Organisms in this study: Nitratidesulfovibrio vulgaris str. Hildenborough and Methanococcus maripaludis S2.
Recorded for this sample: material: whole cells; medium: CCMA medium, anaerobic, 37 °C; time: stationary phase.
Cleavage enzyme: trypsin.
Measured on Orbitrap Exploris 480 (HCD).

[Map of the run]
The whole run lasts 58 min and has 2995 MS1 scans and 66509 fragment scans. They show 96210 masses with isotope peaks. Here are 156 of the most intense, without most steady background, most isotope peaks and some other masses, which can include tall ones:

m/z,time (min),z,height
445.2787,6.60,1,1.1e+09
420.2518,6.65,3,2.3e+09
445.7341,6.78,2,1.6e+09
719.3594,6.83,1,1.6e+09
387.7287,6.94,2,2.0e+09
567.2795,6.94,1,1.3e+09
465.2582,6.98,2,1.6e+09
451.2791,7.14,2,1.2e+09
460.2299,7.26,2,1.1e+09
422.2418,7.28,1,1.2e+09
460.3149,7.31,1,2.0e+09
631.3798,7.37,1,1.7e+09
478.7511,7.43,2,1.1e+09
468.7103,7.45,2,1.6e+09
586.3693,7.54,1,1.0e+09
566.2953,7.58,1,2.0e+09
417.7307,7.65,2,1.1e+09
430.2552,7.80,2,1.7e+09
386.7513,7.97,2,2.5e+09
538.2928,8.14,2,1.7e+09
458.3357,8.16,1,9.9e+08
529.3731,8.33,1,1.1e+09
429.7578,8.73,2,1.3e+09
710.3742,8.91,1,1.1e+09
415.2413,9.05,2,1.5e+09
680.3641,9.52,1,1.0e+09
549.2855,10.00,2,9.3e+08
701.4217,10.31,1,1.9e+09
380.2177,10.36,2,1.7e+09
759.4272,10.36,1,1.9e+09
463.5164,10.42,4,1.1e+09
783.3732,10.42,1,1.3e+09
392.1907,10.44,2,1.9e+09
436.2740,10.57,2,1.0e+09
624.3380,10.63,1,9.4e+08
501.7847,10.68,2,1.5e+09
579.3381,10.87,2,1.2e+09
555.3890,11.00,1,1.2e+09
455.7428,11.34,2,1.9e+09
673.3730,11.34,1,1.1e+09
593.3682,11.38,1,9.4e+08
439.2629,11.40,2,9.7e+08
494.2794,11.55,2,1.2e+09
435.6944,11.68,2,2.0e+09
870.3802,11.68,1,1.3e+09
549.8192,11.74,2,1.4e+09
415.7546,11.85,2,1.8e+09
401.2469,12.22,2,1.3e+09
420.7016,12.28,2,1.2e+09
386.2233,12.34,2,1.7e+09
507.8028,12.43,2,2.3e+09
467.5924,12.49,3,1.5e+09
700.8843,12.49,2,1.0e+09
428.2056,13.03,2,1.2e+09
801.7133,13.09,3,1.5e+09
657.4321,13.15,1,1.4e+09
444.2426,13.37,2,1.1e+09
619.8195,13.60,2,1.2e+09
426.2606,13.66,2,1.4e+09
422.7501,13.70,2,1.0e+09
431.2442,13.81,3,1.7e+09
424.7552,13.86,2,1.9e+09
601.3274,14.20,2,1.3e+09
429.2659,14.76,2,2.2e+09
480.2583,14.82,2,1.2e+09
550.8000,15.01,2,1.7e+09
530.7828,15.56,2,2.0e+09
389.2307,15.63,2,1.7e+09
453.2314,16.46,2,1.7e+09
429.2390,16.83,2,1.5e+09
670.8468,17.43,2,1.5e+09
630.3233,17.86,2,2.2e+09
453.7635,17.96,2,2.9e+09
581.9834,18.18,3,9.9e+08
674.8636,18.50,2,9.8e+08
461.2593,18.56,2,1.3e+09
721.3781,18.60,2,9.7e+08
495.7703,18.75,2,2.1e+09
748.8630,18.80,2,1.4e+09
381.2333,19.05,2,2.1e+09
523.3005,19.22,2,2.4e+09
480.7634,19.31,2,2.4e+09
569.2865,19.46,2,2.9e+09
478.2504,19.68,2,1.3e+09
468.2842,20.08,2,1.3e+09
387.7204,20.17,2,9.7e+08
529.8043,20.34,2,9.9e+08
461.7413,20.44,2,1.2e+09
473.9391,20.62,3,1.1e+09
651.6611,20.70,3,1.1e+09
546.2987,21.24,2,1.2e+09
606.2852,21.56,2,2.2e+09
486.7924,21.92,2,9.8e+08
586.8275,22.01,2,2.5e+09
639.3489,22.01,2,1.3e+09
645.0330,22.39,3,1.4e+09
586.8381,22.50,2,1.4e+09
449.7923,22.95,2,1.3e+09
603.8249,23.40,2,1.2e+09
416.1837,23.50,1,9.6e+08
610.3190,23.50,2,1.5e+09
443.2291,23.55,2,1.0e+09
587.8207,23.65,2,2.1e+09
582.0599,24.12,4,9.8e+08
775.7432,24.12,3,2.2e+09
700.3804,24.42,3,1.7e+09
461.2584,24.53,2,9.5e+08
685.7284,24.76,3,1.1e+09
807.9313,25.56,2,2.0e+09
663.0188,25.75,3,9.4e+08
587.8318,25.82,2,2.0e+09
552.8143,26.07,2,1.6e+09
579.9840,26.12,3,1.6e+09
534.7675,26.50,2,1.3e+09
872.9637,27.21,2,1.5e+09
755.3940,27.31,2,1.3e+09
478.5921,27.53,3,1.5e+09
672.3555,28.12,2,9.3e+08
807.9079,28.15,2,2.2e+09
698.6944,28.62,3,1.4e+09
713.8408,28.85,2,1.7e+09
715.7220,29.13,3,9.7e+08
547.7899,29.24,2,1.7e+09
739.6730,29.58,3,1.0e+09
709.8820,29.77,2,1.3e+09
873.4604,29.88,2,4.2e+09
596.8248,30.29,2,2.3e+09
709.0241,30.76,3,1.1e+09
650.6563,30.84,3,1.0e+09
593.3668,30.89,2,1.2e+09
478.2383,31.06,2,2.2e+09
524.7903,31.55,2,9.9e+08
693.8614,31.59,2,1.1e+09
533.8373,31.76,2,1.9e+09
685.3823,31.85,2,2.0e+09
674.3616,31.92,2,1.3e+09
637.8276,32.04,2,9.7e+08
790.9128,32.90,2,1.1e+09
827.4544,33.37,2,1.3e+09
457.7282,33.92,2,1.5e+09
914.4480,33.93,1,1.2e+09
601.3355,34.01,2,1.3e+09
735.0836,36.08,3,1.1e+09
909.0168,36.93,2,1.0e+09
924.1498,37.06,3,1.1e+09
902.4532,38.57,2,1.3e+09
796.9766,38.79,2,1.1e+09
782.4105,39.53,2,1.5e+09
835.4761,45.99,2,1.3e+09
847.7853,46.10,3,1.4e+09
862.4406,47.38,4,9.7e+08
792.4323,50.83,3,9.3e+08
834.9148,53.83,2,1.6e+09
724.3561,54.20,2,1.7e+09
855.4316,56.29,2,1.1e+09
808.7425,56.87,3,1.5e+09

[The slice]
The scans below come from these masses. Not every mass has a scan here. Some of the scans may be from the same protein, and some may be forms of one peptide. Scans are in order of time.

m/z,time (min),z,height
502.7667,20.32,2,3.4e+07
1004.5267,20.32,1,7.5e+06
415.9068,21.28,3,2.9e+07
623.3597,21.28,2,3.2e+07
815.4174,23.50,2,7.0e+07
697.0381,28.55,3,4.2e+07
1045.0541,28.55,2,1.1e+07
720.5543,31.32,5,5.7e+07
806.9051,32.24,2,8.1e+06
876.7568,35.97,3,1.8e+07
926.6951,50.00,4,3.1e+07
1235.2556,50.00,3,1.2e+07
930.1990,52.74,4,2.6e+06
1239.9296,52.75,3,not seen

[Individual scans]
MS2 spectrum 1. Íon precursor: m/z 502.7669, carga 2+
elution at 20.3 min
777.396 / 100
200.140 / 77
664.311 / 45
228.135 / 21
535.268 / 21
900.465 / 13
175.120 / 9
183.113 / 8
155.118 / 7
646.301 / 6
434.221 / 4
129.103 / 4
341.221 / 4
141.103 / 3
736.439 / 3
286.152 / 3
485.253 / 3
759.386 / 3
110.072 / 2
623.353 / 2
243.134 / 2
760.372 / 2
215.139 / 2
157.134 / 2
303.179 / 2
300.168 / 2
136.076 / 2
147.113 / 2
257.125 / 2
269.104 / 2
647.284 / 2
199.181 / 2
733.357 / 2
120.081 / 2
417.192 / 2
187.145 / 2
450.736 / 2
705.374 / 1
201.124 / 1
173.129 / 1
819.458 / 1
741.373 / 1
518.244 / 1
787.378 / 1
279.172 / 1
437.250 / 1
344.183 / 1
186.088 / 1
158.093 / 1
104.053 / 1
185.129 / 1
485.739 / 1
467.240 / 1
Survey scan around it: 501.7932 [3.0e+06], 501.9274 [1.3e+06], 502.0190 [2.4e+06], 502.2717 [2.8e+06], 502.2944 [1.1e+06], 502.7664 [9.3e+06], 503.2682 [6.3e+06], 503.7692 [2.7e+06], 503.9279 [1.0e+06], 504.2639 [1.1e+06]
Ranking:
1. NIIETMQR (0.99)
Peak labels: 777.396 y6 | 200.140 a2 | 664.311 y5 | 228.135 b2 | 535.268 y4 | 175.120 y1 | 646.301 y5-H2O | 434.221 y3 | 341.221 b3 | 286.152 y2-NH3 | 759.386 y6-H2O | 243.134 int. IE | 760.372 y6-NH3 | 215.139 int. IE-CO | 303.179 y2 | 647.284 y5-NH3 | 417.192 y3-NH3 | 518.244 y4-NH3 | 344.183 int. IET | 158.093 y1-NH3 | 104.053 immonium M

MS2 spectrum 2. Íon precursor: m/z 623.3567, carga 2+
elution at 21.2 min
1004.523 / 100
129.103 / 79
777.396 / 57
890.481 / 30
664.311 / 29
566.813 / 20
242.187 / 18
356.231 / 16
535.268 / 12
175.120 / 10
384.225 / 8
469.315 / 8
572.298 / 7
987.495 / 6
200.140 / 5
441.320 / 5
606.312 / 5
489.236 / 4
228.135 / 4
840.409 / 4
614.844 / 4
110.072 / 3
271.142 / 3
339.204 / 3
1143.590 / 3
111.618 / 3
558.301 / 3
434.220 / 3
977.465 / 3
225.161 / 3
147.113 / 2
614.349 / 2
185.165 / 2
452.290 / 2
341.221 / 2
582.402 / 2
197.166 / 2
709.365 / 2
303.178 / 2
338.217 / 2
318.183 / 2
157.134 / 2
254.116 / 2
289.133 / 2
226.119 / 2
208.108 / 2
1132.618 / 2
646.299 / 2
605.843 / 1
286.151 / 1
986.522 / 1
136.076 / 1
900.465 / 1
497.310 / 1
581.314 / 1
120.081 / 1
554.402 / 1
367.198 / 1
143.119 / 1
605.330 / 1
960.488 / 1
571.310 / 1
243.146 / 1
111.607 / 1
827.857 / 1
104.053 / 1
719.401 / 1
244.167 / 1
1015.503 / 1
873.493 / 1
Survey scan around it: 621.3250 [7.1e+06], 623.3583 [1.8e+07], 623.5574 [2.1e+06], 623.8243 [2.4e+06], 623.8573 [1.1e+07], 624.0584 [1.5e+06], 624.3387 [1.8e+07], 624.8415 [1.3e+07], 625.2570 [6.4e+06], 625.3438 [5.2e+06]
Against scan 1, this peptide measures about 241.18 Da heavier. Shared peaks include that scan's y1, y2, y3, y4, y5 and y6. Moved by the same mass: that scan's b2 to 469.315 (b4 here), b3 to 582.402 (b5 here).
Ranking:
1. LKNIIETMQR (0.99)
Peak labels: 1004.523 y8 | 777.396 y6 | 890.481 y7 | 664.311 y5 | 566.813 y9^2 | 242.187 b2 | 356.231 b3 | 535.268 y4 | 175.120 y1 | 469.315 b4 | 987.495 y8-NH3 | 200.140 int. NI-CO | 441.320 a4 | 228.135 int. NI | 614.844 precursor-NH3^2 | 339.204 b3-NH3 | 558.301 y9-NH3^2 | 434.220 y3 | 225.161 b2-NH3 | 614.349 precursor-H2O^2 | 452.290 b4-NH3 | 341.221 int. NII | 582.402 b5 | 303.178 y2 | 338.217 b3-H2O | 1132.618 y9 | 646.299 y5-H2O | 286.151 y2-NH3 | 986.522 y8-H2O | 554.402 a5 | 243.146 int. KN | 104.053 immonium M

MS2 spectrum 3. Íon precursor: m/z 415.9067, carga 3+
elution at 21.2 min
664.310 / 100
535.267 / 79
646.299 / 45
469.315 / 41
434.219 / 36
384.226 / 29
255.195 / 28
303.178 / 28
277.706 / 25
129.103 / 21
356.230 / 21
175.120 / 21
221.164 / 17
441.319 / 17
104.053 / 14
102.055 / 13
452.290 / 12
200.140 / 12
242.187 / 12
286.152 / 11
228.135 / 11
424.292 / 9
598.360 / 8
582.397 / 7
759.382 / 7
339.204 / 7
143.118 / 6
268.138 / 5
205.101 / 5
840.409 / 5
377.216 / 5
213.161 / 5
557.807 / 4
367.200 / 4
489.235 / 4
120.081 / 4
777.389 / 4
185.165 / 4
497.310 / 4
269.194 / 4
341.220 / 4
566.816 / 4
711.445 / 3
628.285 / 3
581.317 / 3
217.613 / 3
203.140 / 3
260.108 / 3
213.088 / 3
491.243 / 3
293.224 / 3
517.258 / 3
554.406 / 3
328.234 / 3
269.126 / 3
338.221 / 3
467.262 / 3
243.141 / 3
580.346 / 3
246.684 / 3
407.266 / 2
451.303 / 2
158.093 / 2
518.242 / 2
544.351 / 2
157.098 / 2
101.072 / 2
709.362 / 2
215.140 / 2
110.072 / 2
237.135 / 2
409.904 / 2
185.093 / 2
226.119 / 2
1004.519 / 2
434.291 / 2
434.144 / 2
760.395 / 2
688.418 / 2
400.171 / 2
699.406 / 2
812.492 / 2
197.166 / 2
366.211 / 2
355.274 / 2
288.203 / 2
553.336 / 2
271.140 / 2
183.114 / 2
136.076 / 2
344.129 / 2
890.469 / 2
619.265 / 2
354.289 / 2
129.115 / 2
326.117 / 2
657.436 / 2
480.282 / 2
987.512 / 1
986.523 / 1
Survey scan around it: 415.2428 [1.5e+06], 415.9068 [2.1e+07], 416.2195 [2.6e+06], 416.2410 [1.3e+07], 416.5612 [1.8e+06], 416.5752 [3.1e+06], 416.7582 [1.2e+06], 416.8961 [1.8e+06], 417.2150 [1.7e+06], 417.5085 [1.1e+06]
The same neutral mass as scan 2, at another charge and at about the same time. The peaks in common include that scan's y2, y3, y4, y5, y6, y7, y8 and y9^2.
Ranking:
1. LKNIIETMQR (0.99)
Peak labels: 664.310 y5 | 535.267 y4 | 646.299 y5-H2O | 469.315 b4 | 434.219 y3 | 303.178 y2 | 356.230 b3 | 175.120 y1 | 441.319 a4 | 104.053 immonium M | 102.055 immonium E | 452.290 b4-NH3 | 200.140 int. NI-CO | 242.187 b2 | 286.152 y2-NH3 | 228.135 int. NI | 582.397 b5 | 759.382 y6-H2O | 339.204 b3-NH3 | 268.138 y4^2 | 557.807 y9-H2O^2 | 777.389 y6 | 341.220 int. NII | 566.816 y9^2 | 711.445 b6 | 217.613 y3^2 | 260.108 int. MQ | 517.258 y4-H2O | 554.406 a5 | 328.234 a3 | 338.221 b3-H2O | 451.303 b4-H2O | 158.093 y1-NH3 | 518.242 y4-NH3 | 101.072 immonium Q | 409.904 precursor-H2O^3 | 1004.519 y8 | 812.492 b7 | 890.469 y7 | 129.115 immonium R | 986.523 y8-H2O

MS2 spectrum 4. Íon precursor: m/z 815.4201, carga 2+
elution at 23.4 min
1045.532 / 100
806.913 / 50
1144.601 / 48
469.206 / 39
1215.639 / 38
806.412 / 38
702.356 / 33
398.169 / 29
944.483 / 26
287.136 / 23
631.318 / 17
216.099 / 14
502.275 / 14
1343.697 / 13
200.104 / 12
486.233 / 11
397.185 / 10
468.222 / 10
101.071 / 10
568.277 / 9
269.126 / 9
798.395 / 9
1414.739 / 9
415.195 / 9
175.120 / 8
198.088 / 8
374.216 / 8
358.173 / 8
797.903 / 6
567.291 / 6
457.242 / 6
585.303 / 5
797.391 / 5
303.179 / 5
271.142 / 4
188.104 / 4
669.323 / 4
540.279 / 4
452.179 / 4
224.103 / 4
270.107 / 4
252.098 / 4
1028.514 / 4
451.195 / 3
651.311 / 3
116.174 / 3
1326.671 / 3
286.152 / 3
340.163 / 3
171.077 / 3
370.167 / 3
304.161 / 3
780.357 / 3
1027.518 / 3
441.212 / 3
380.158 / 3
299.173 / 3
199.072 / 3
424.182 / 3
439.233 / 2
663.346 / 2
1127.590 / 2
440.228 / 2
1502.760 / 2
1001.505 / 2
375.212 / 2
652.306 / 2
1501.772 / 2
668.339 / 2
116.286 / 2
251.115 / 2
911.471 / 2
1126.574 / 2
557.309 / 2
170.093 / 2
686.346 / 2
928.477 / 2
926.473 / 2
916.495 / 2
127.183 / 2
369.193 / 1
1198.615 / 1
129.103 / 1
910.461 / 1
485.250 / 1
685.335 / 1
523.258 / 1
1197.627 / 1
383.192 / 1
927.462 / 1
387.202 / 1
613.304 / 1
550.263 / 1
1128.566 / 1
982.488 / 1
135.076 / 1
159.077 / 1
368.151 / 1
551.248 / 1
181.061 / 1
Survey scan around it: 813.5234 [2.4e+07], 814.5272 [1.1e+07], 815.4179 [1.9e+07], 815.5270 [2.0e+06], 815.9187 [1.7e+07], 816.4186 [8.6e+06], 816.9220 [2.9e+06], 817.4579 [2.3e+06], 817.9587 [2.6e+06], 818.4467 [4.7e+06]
Ranking:
1. QSAQAVTELAEQAQR (0.99)
Peak labels: 1045.532 y9 | 806.913 precursor-H2O^2 iso1 | 1144.601 y10 | 469.206 b5-NH3 | 1215.639 y11 | 806.412 precursor-H2O^2 | 702.356 y6 | 398.169 b4-NH3 | 944.483 y8 | 287.136 b3 | 631.318 y5 | 216.099 b2 | 502.275 y4 | 1343.697 y12 | 200.104 int. AQ | 486.233 b5 | 397.185 b4-H2O | 468.222 b5-H2O | 101.071 a1 | 568.277 b6-NH3 | 269.126 b3-H2O | 1414.739 y13 | 415.195 b4 | 175.120 y1 | 198.088 b2-H2O | 374.216 y3 | 358.173 int. SAQA | 567.291 b6-H2O | 585.303 b6 | 303.179 y2 | 271.142 int. AQA | 188.104 a2 | 669.323 b7-NH3 | 270.107 b3-NH3 | 1028.514 y9-NH3 | 1326.671 y12-NH3 | 286.152 y2-NH3 | 1027.518 y9-H2O | 299.173 int. QAV | 199.072 b2-NH3 | 663.346 y12-H2O^2 | 1501.772 y14 | 668.339 b7-H2O | 557.309 a6 | 686.346 b7 | 928.477 b9 | 926.473 y8-H2O | 1198.615 y11-NH3 | 910.461 b9-H2O | 485.250 y4-NH3 | 685.335 y6-NH3 | 1197.627 y11-H2O | 927.462 y8-NH3 | 387.202 a4 | 613.304 y5-H2O | 1128.566 b11 | 982.488 b10-NH3 | 159.077 int. SA

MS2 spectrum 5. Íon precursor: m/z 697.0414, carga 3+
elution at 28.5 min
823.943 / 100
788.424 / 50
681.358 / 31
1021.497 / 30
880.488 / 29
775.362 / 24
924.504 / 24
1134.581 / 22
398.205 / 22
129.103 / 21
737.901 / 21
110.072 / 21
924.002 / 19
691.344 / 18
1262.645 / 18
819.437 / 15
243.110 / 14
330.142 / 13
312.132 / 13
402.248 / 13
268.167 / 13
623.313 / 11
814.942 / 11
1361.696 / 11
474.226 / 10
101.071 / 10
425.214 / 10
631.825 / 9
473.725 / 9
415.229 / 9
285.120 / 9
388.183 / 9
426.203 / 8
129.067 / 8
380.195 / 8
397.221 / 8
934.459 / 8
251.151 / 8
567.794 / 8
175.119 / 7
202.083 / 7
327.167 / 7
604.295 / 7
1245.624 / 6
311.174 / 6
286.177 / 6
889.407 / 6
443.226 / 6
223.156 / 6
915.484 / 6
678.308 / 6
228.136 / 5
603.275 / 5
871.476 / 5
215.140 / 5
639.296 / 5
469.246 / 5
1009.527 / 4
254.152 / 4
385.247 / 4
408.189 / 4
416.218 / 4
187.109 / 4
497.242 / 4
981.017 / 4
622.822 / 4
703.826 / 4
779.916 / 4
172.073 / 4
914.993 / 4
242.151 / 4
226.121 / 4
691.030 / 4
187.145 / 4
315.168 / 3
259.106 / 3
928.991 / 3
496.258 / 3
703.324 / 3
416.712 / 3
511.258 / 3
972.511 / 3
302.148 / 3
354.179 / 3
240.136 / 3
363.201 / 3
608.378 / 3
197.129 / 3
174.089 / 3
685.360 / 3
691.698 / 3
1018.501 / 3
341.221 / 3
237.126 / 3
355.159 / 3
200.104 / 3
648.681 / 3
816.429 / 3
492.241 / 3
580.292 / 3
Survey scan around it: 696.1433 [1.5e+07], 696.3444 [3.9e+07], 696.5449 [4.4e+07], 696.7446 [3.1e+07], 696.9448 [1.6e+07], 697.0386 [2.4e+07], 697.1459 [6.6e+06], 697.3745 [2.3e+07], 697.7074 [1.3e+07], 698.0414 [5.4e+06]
Ranking:
1. AGNSLATIVQLSDKSSDQVR (0.99)
Peak labels: 823.943 y15^2 | 788.424 y14^2 | 681.358 y12^2 | 1021.497 y9 | 880.488 y16^2 | 924.504 y17^2 iso1 | 1134.581 y10 | 737.901 y13^2 | 924.002 y17^2 | 691.344 y6 | 1262.645 y11 | 819.437 y7 | 243.110 b3 | 330.142 b4 | 312.132 b4-H2O | 402.248 y3 | 268.167 int. LAT-H2O | 623.313 y11-NH3^2 | 814.942 y15-H2O^2 | 1361.696 y12 | 101.071 a2 | 425.214 b5-H2O | 631.825 y11^2 | 415.229 a5 | 426.203 b5-NH3 | 129.067 b2 | 934.459 y8 | 567.794 y10^2 | 175.119 y1 | 202.083 int. NS | 1245.624 y11-NH3 | 286.177 int. LAT | 443.226 b5 | 915.484 y17-NH3^2 | 228.136 int. VQ | 871.476 y16-H2O^2 | 215.140 int. TI | 1009.527 y19^2 | 385.247 int. ATIV | 497.242 b6-NH3 | 981.017 y18^2 | 622.822 y11-H2O^2 | 779.916 y14-NH3^2 | 172.073 int. GN | 914.993 y17-H2O^2 | 242.151 int. QL | 691.030 precursor-H2O^3 | 187.145 int. TI-CO | 315.168 int. NSL | 259.106 int. GNS | 496.258 b6-H2O | 511.258 y9^2 | 972.511 y18-NH3^2 | 302.148 a4 | 197.129 int. TI-H2O | 174.089 int. NS-CO | 341.221 int. IVQ
Further peaks fit a co-eluting peptide: HLESLHNDMQAQLNKMQAELQKNPGEETSR/5 at m/z 696.14, with 251.151 b2 | 363.201 y3 | 380.195 b3 | 492.241 y4 | 678.308 y6 | 775.362 y7 | 889.407 y8

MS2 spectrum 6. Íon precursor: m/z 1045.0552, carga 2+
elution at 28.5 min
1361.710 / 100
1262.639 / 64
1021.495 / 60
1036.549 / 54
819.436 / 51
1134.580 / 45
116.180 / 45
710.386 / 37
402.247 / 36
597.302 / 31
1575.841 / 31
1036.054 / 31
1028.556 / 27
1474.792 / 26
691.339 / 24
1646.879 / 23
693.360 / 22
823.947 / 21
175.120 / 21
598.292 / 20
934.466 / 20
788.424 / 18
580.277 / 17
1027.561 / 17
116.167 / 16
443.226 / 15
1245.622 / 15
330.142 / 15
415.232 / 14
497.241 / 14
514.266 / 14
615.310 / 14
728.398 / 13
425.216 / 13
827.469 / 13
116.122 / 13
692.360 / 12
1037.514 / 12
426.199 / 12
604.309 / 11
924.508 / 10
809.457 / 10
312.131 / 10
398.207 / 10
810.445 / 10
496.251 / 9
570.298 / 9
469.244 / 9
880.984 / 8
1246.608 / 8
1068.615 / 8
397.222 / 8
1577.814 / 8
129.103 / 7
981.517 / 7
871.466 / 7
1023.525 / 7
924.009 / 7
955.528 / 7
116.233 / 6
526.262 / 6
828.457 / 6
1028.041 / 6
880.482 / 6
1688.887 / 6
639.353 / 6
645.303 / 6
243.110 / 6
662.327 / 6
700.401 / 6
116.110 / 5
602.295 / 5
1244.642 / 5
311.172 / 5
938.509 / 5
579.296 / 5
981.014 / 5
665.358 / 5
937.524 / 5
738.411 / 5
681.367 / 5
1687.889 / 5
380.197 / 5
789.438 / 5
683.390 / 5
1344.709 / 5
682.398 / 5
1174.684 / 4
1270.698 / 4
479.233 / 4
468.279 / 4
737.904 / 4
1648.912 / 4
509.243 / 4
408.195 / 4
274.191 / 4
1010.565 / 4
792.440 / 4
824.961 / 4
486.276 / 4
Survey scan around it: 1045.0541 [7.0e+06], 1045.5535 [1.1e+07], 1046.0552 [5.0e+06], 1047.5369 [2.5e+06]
The same neutral mass as scan 5, at another charge and at about the same time. Shared peaks include that scan's y12, y12^2, y13^2, y14^2, y15^2, y16^2, y17^2 and y18^2.
Ranking:
1. AGNSLATIVQLSDKSSDQVR (0.99)
Peak labels: 1361.710 y12 | 1262.639 y11 | 1021.495 y9 | 1036.549 precursor-NH3^2 | 819.436 y7 | 1134.580 y10 | 710.386 b8-H2O | 402.247 y3 | 597.302 b7-H2O | 1575.841 y14 | 1036.054 precursor-H2O^2 | 1474.792 y13 | 691.339 y6 | 1646.879 y15 | 823.947 y15^2 | 175.120 y1 | 598.292 b7-NH3 | 934.466 y8 | 788.424 y14^2 | 443.226 b5 | 1245.622 y11-NH3 | 330.142 b4 | 415.232 a5 | 497.241 b6-NH3 | 514.266 b6 | 615.310 b7 | 728.398 b8 | 425.216 b5-H2O | 827.469 b9 | 426.199 b5-NH3 | 604.309 y5 | 924.508 y17^2 iso1 | 809.457 b9-H2O | 312.131 b4-H2O | 810.445 b9-NH3 | 496.251 b6-H2O | 880.984 y16^2 iso1 | 1068.615 b11 | 981.517 y18^2 iso1 | 924.009 y17^2 | 955.528 b10 | 880.482 y16^2 | 243.110 b3 | 700.401 a8 | 1244.642 y11-H2O | 938.509 b10-NH3 | 981.014 y18^2 | 937.524 b10-H2O | 738.411 y13^2 iso1 | 681.367 y12^2 | 737.904 y13^2 | 274.191 y2

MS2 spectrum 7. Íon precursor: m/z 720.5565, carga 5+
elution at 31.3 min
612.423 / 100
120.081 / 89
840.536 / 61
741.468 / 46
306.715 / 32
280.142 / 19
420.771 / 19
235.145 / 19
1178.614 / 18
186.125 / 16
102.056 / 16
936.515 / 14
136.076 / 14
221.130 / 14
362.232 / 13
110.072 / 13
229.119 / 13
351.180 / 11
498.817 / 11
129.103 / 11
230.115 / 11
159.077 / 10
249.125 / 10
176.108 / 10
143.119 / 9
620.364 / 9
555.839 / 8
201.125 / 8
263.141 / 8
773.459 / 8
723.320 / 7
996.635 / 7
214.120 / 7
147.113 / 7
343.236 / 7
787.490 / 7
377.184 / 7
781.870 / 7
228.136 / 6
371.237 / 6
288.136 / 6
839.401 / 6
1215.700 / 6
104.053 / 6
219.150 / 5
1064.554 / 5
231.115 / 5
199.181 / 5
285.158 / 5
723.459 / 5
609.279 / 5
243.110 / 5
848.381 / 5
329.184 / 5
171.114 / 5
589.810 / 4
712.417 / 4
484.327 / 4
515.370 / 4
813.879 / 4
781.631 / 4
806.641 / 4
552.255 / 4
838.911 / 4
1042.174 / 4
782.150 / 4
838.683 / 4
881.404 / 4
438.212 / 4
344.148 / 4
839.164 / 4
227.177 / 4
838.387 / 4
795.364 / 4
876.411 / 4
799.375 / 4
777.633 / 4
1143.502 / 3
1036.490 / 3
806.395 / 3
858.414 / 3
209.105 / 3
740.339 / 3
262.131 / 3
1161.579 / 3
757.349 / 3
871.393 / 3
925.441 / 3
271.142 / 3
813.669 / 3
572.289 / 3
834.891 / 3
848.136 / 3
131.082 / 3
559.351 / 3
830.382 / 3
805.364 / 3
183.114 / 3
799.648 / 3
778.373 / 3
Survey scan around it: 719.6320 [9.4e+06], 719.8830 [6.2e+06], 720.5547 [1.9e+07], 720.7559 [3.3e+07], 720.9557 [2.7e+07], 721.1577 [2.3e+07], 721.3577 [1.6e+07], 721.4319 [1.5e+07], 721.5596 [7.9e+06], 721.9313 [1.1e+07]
Ranking: no reliable match

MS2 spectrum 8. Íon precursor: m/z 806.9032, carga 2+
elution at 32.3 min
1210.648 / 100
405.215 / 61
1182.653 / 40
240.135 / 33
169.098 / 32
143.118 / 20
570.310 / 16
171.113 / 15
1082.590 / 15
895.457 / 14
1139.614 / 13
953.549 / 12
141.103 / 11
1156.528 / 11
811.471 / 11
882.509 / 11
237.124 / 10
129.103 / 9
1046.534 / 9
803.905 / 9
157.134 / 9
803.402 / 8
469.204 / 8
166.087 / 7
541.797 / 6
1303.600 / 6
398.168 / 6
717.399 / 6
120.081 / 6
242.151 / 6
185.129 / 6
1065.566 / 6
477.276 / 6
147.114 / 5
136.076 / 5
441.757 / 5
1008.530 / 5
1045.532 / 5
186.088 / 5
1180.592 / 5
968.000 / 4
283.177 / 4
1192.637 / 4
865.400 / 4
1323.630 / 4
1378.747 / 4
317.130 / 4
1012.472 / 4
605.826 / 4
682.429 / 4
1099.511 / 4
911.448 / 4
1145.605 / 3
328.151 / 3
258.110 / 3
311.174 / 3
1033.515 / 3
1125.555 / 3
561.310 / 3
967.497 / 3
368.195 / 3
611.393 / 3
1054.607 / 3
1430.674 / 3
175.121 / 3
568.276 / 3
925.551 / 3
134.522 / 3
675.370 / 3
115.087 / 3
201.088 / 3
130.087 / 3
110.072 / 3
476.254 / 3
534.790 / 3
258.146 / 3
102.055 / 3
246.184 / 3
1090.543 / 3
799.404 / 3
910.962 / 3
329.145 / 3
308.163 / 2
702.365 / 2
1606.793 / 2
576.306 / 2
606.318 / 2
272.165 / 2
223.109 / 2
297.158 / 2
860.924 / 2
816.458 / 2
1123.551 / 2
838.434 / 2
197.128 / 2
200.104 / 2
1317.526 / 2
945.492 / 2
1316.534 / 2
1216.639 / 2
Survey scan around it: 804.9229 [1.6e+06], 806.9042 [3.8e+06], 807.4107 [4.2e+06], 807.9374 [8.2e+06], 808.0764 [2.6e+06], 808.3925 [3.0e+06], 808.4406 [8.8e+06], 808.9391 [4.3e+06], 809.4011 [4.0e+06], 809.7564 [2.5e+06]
Against scan 4, this peptide measures about 17.03 Da lighter. The peaks in common include that scan's y1, y6 and y9. Moved by the same mass: that scan's b4 to 398.168, b5 to 469.204, b6 to 568.276, b9 to 911.448.
Ranking:
1. [-17.0265]-QSAQAVTELAEQAQR (0.90)
Peak labels: 469.204 b5 | 398.168 b4 | 1045.532 y9 | 911.448 b9 | 175.121 y1 | 568.276 b6 | 102.055 immonium E | 702.365 y6
Further peaks fit a co-eluting peptide: AVANMLTNPGKAEDYQGWDLVK/3 at m/z 807.41, with 147.114 y1 | 171.113 b2 | 242.151 b3 | 246.184 y2 | 717.399 y6 | 1123.551 y9 | 1323.630 y11

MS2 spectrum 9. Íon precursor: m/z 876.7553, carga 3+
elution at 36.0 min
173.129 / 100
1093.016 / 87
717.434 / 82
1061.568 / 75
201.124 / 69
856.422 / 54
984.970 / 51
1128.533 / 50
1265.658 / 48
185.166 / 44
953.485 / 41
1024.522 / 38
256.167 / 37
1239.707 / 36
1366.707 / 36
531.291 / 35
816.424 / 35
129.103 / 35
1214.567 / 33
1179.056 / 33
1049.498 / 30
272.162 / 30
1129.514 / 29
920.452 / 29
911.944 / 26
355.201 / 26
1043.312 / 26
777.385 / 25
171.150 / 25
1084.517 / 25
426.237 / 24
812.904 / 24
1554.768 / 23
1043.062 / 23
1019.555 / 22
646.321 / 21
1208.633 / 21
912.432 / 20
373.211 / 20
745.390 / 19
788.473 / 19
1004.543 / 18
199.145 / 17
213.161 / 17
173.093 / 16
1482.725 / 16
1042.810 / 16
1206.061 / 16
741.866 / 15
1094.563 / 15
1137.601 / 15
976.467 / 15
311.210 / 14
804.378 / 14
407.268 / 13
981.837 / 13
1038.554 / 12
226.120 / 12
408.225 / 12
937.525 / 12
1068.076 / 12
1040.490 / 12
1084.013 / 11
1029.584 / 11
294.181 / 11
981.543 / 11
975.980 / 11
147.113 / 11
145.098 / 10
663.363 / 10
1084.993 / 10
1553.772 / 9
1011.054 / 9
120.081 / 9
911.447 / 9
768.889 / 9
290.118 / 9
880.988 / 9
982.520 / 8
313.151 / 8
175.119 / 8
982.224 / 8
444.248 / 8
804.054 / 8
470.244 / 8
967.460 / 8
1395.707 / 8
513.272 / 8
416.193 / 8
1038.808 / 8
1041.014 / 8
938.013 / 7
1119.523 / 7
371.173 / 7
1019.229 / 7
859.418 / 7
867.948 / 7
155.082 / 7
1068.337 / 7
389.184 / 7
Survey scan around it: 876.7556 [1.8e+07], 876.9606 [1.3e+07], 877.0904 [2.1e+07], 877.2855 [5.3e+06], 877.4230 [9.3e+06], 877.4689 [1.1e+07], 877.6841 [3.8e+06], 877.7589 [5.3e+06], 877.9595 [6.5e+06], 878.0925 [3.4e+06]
Ranking:
1. SIATASEEQSAASEEIAHAVDEINR (0.99)
Peak labels: 173.129 a2 | 1093.016 y20^2 | 201.124 b2 | 856.422 y16^2 | 984.970 y18^2 | 1128.533 y21^2 | 953.485 y8 | 1024.522 y9 | 531.291 y4 | 816.424 y7 | 1214.567 y23^2 | 1179.056 y22^2 | 1049.498 b21^2 | 272.162 b3 | 1129.514 b12-NH3 | 920.452 y17^2 | 911.944 y17-NH3^2 | 355.201 b4-H2O | 777.385 y14^2 | 1084.517 y20-H2O^2 iso1 | 426.237 b5-H2O | 812.904 y15^2 | 646.321 y5 | 373.211 b4 | 745.390 y6 | 173.093 int. AT | 1482.725 y13 | 1206.061 y23-NH3^2 | 741.866 y13^2 | 1137.601 y10 | 976.467 y18-NH3^2 | 1040.490 b21-H2O^2 | 1084.013 y20-H2O^2 | 145.098 int. AT-CO | 1553.772 y14 | 911.447 y17-H2O^2 | 175.119 y1 | 444.248 b5 | 1395.707 y12 | 513.272 b6-H2O | 1119.523 y21-H2O^2 | 155.082 int. AT-H2O
Further peaks fit a co-eluting peptide: VVGMTGFGESAPGGVLFK/2 at m/z 876.96, with 147.113 y1 | 199.145 b2 | 256.167 b3 | 294.181 y2 | 407.268 y3 | 717.434 y7 | 788.473 y8 | 1004.543 y10 | 1061.568 y11 | 1208.633 y12 | 1265.658 y13 | 1366.707 y14 | 1554.768 y16

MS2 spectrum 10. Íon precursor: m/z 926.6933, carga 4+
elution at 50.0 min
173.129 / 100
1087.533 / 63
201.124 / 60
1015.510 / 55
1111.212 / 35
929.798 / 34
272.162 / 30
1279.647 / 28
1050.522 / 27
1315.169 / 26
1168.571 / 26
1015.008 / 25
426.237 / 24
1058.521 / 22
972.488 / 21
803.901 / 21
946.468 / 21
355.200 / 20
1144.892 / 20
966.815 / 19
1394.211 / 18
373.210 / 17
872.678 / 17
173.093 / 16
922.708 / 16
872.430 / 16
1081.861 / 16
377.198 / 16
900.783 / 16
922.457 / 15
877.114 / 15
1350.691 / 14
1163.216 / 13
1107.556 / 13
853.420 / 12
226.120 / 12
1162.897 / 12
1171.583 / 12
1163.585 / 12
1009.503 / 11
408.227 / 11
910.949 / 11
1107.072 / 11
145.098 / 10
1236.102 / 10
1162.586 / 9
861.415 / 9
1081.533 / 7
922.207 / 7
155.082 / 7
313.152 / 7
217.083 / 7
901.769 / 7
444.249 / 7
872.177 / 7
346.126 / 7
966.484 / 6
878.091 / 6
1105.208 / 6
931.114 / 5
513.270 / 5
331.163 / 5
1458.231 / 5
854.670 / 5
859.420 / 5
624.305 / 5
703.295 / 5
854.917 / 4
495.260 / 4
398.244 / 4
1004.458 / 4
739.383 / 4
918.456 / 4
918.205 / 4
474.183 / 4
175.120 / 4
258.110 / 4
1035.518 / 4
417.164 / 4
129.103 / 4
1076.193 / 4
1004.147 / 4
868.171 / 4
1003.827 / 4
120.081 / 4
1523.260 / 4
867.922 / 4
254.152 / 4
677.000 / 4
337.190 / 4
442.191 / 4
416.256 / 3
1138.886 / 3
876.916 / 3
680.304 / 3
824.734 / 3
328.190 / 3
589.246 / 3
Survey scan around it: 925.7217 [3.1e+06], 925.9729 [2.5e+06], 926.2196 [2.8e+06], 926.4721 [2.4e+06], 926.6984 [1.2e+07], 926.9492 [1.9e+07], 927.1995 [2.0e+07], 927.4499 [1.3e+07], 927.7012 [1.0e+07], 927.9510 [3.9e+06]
Relative to scan 9, this peptide measures about 1075.50 Da heavier. Recurring here: scan 9's b2, b3, b4, b5 and y1.
Ranking:
1. SIATASEEQSAASEEIAHAVDEINRITAETSDAMR (0.99)
Peak labels: 173.129 a2 | 201.124 b2 | 272.162 b3 | 1050.522 y19^2 | 426.237 b5-H2O | 803.901 y14^2 | 946.468 y17^2 | 355.200 b4-H2O | 373.210 b4 | 377.198 y3 | 853.420 y23^3 | 1171.583 y21^2 | 910.949 y16^2 | 1236.102 y22^2 | 1162.586 y21-H2O^2 | 861.415 y15^2 | 444.249 b5 | 346.126 int. SEE | 513.270 b6-H2O | 331.163 int. ATAS | 1004.458 b10 | 739.383 y13^2 | 474.183 int. SEEQ | 175.120 y1 | 417.164 int. ASEE | 254.152 b3-H2O | 677.000 y18^3 | 416.256 a5 | 680.304 y6

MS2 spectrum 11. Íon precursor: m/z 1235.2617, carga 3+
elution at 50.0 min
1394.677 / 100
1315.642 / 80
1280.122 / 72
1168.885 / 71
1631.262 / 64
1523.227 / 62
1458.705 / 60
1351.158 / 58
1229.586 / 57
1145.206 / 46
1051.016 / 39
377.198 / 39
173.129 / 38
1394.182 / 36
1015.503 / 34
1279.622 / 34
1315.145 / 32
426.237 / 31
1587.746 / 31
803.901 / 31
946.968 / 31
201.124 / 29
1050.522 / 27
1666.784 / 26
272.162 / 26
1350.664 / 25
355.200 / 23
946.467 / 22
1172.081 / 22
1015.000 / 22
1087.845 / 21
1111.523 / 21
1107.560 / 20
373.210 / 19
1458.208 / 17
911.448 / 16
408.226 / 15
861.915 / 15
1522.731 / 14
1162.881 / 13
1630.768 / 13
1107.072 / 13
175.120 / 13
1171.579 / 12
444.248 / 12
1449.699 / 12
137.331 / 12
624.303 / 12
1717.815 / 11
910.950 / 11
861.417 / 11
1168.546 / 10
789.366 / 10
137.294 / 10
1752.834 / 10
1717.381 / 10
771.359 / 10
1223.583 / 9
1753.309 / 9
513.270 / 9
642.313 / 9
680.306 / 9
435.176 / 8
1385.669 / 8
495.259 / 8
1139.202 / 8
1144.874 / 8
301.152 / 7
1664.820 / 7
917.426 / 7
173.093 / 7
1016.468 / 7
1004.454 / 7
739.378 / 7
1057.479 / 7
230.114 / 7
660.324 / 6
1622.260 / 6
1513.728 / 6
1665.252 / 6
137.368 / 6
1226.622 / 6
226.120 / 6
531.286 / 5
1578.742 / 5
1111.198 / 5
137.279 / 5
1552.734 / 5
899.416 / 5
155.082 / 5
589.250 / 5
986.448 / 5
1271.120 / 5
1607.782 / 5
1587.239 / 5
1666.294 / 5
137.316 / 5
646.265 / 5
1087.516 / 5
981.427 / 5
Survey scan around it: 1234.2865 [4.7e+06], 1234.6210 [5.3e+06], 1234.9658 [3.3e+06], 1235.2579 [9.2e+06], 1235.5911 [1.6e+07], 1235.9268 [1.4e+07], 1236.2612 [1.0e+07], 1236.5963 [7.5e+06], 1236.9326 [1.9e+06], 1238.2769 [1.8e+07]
The same neutral mass as scan 10, in a different charge state and at about the same time. Shared peaks include scan 10's y6, y13^2, y14^2, y15^2, y16^2, y17^2, y19^2 and y21^2.
Ranking:
1. SIATASEEQSAASEEIAHAVDEINRITAETSDAMR (0.99)
Peak labels: 1394.677 y26^2 iso1 | 1315.642 y24^2 iso1 | 1280.122 y23^2 iso1 | 1351.158 y25^2 iso1 | 1229.586 precursor-NH3^3 | 1051.016 y19^2 iso1 | 377.198 y3 | 173.129 a2 | 1394.182 y26^2 | 1015.503 y18^2 iso1 | 1279.622 y23^2 | 1315.145 y24^2 | 426.237 b5-H2O | 803.901 y14^2 | 946.968 y17^2 iso1 | 201.124 b2 | 1050.522 y19^2 | 272.162 b3 | 1350.664 y25^2 | 355.200 b4-H2O | 946.467 y17^2 | 1172.081 y21^2 iso1 | 1015.000 y18^2 | 373.210 b4 | 1458.208 y27^2 | 911.448 y16^2 iso1 | 861.915 y15^2 iso1 | 1522.731 y28^2 | 1630.768 y30^2 | 1107.072 y20^2 | 175.120 y1 | 1171.579 y21^2 | 444.248 b5 | 1449.699 y27-NH3^2 | 910.950 y16^2 | 861.417 y15^2 | 1168.546 y33^3 | 789.366 b8 | 771.359 b8-H2O | 513.270 b6-H2O | 642.313 b7-H2O | 680.306 y6 | 1385.669 y26-NH3^2 | 1144.874 y32^3 | 917.426 b9 | 1004.454 b10 | 739.378 y13^2 | 1057.479 b11-H2O | 230.114 int. SAA | 660.324 b7 | 1622.260 y30-NH3^2 | 1513.728 y28-H2O^2 | 531.286 b6 | 1578.742 y29-NH3^2 | 899.416 b9-H2O | 986.448 b10-H2O | 1271.120 y23-NH3^2 | 1587.239 y29^2 | 1666.294 y31^2 | 981.427 y9

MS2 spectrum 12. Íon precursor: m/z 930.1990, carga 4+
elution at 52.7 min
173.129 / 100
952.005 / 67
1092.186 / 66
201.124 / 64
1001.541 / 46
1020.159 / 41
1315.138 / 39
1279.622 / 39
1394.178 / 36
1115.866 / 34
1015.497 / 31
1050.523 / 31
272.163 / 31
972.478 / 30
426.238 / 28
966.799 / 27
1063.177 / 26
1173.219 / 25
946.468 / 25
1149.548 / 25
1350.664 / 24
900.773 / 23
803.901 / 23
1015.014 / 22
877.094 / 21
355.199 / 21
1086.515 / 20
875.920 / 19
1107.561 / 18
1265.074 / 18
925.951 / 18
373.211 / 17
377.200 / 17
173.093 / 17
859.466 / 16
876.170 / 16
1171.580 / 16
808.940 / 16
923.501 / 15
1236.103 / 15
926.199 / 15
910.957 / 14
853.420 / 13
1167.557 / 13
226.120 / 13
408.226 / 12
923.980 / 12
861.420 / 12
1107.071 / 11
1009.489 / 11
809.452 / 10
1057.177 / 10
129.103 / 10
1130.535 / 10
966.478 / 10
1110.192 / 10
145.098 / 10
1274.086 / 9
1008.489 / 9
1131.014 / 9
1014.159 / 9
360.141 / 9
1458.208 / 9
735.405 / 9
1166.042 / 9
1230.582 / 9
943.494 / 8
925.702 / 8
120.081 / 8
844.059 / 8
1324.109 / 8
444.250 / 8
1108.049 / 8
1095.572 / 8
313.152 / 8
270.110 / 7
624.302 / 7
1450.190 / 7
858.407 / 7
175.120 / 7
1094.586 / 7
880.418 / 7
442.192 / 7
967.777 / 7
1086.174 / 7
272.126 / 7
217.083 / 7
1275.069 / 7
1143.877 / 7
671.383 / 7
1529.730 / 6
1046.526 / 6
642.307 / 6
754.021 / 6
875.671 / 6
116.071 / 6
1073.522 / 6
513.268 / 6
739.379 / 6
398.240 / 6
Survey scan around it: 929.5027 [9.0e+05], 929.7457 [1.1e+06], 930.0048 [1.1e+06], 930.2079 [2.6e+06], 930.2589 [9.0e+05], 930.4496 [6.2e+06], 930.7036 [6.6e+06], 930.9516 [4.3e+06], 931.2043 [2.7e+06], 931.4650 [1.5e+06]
Compared with scan 11, this peptide measures about 14.00 Da heavier. Recurring here: that scan's y19^2, y20^2, y21^2, y23^2, y24^2, y25^2, y26^2 and y27^2. Shifted by that mass, divided by the ion's charge: scan 11's y28^2 to 1529.730, y32^3 to 1149.548, y33^3 to 1173.219.
Ranking:
1. SIATASEE[+14.0157]QSAASEEIAHAVDEINRITAETSDAMR (0.80)
2. SIATASE[+14.0157]EQSAASEEIAHAVDEINRITAETSDAMR (0.10)
Peak labels, taking the likeliest candidate: 173.129 a2 | 1092.186 y30^3 | 201.124 b2 | 1020.159 y28^3 | 1315.138 y24^2 | 1279.622 y23^2 | 1394.178 y26^2 | 1115.866 y31^3 | 1050.523 y19^2 | 272.163 b3 | 972.478 y27^3 | 426.238 b5-H2O | 1063.177 y29^3 | 1173.219 y33^3 | 946.468 y17^2 | 1149.548 y32^3 | 1350.664 y25^2 | 900.773 y25^3 | 803.901 y14^2 | 1015.014 y18^2 | 877.094 y24^3 | 355.199 b4-H2O | 925.951 precursor-NH3^4 | 373.211 b4 | 377.200 y3 | 173.093 int. AT | 1171.580 y21^2 | 1236.103 y22^2 | 926.199 precursor-NH3^4 iso1 | 910.957 y16^2 | 853.420 y23^3 | 861.420 y15^2 | 1107.071 y20^2 | 145.098 int. AT-CO | 360.141 int. SEE[+14.0157] | 1458.208 y27^2 | 925.702 precursor-H2O^4 | 444.250 b5 | 175.120 y1 | 272.126 int. E[+14.0157]Q | 217.083 int. SE | 1529.730 y28^2 | 642.307 b7-H2O | 513.268 b6-H2O | 739.379 y13^2

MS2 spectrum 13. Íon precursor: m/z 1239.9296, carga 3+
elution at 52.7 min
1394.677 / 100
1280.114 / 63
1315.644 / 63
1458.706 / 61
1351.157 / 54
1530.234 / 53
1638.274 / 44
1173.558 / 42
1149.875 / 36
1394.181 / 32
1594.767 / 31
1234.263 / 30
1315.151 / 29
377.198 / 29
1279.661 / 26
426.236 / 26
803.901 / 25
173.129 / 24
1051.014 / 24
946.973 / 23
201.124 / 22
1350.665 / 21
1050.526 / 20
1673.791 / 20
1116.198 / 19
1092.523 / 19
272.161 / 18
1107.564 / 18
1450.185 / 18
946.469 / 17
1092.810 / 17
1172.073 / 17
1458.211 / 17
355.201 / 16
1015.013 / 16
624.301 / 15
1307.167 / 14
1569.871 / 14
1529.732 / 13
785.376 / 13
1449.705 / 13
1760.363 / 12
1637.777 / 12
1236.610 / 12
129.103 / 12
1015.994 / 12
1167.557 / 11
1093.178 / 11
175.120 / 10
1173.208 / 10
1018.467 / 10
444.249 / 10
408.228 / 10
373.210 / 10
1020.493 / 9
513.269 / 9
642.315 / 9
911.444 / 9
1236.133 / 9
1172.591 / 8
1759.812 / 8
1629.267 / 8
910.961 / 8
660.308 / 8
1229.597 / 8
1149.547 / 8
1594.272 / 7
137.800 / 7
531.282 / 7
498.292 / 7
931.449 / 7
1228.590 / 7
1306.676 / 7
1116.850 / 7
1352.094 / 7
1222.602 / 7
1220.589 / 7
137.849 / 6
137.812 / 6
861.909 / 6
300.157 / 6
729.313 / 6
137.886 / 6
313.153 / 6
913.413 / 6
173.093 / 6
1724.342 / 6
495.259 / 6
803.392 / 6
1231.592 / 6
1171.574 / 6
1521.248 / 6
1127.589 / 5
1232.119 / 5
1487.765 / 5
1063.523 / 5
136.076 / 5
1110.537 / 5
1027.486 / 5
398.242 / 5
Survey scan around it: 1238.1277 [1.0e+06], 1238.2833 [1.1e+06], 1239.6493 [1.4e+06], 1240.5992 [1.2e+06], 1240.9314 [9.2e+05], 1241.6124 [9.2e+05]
Compared with scan 11, this peptide measures about 14.00 Da heavier. Shared peaks include scan 11's y17^2, y18^2, y19^2, y21^2, y24^2, y25^2, y26^2 and y27^2. Shifted by that mass, divided by the ion's charge: that scan's b9 to 931.449, b10 to 1018.467, y28^2 to 1529.732, y29^2 to 1594.272, y30^2 to 1637.777.
Ranking:
1. SIATASEE[+14.0157]QSAASEEIAHAVDEINRITAETSDAMR (0.90)
Peak labels: 1394.677 y26^2 iso1 | 1315.644 y24^2 iso1 | 1351.157 y25^2 iso1 | 1638.274 y30^2 iso1 | 1394.181 y26^2 | 1234.263 precursor-NH3^3 | 1315.151 y24^2 | 377.198 y3 | 426.236 b5-H2O | 803.901 y14^2 | 173.129 a2 | 946.973 y17^2 iso1 | 201.124 b2 | 1350.665 y25^2 | 1050.526 y19^2 | 272.161 b3 | 946.469 y17^2 | 1458.211 y27^2 | 355.201 b4-H2O | 1015.013 y18^2 | 1529.732 y28^2 | 785.376 b8-H2O | 1449.705 y27-NH3^2 | 1637.777 y30^2 | 175.120 y1 | 1018.467 b10 | 444.249 b5 | 373.210 b4 | 513.269 b6-H2O | 642.315 b7-H2O | 1629.267 y30-NH3^2 | 910.961 y16^2 | 660.308 b7 | 1229.597 b13-H2O | 1149.547 y32^3 | 1594.272 y29^2 | 531.282 b6 | 931.449 b9 | 913.413 b9-H2O | 803.392 b8 | 1171.574 y21^2 | 1521.248 y28-NH3^2

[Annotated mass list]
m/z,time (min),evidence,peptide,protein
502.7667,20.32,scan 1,NIIETMQR,Methyl-accepting chemotaxis protein (Q72AY3)
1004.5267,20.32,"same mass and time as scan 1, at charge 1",NIIETMQR,Methyl-accepting chemotaxis protein (Q72AY3)
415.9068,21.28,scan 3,LKNIIETMQR,Methyl-accepting chemotaxis protein (Q72AY3)
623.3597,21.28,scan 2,LKNIIETMQR,Methyl-accepting chemotaxis protein (Q72AY3)
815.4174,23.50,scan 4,QSAQAVTELAEQAQR,Methyl-accepting chemotaxis protein (Q72AY3)
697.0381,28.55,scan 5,AGNSLATIVQLSDKSSDQVR,Methyl-accepting chemotaxis protein (Q72AY3)
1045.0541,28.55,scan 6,AGNSLATIVQLSDKSSDQVR,Methyl-accepting chemotaxis protein (Q72AY3)
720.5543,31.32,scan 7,unknown,-
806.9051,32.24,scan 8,[-17.0265]-QSAQAVTELAEQAQR,Methyl-accepting chemotaxis protein (Q72AY3)
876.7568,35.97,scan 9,SIATASEEQSAASEEIAHAVDEINR,Methyl-accepting chemotaxis protein (Q72AY3)
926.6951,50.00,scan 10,SIATASEEQSAASEEIAHAVDEINRITAETSDAMR,Methyl-accepting chemotaxis protein (Q72AY3)
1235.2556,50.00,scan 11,SIATASEEQSAASEEIAHAVDEINRITAETSDAMR,Methyl-accepting chemotaxis protein (Q72AY3)
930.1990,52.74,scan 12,SIATASEE[+14.0157]QSAASEEIAHAVDEINRITAETSDAMR (site uncertain),Methyl-accepting chemotaxis protein (Q72AY3)
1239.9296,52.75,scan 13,SIATASEE[+14.0157]QSAASEEIAHAVDEINRITAETSDAMR,Methyl-accepting chemotaxis protein (Q72AY3)

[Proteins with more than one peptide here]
- Scans 1, 2, 3, 4, 5, 6, 8, 9, 10, 11, 12 and 13: 6 peptides of Methyl-accepting chemotaxis protein (DVU_1857, Q72AY3, Nitratidesulfovibrio vulgaris). These scans cover residues 613-692 of its 695 residues.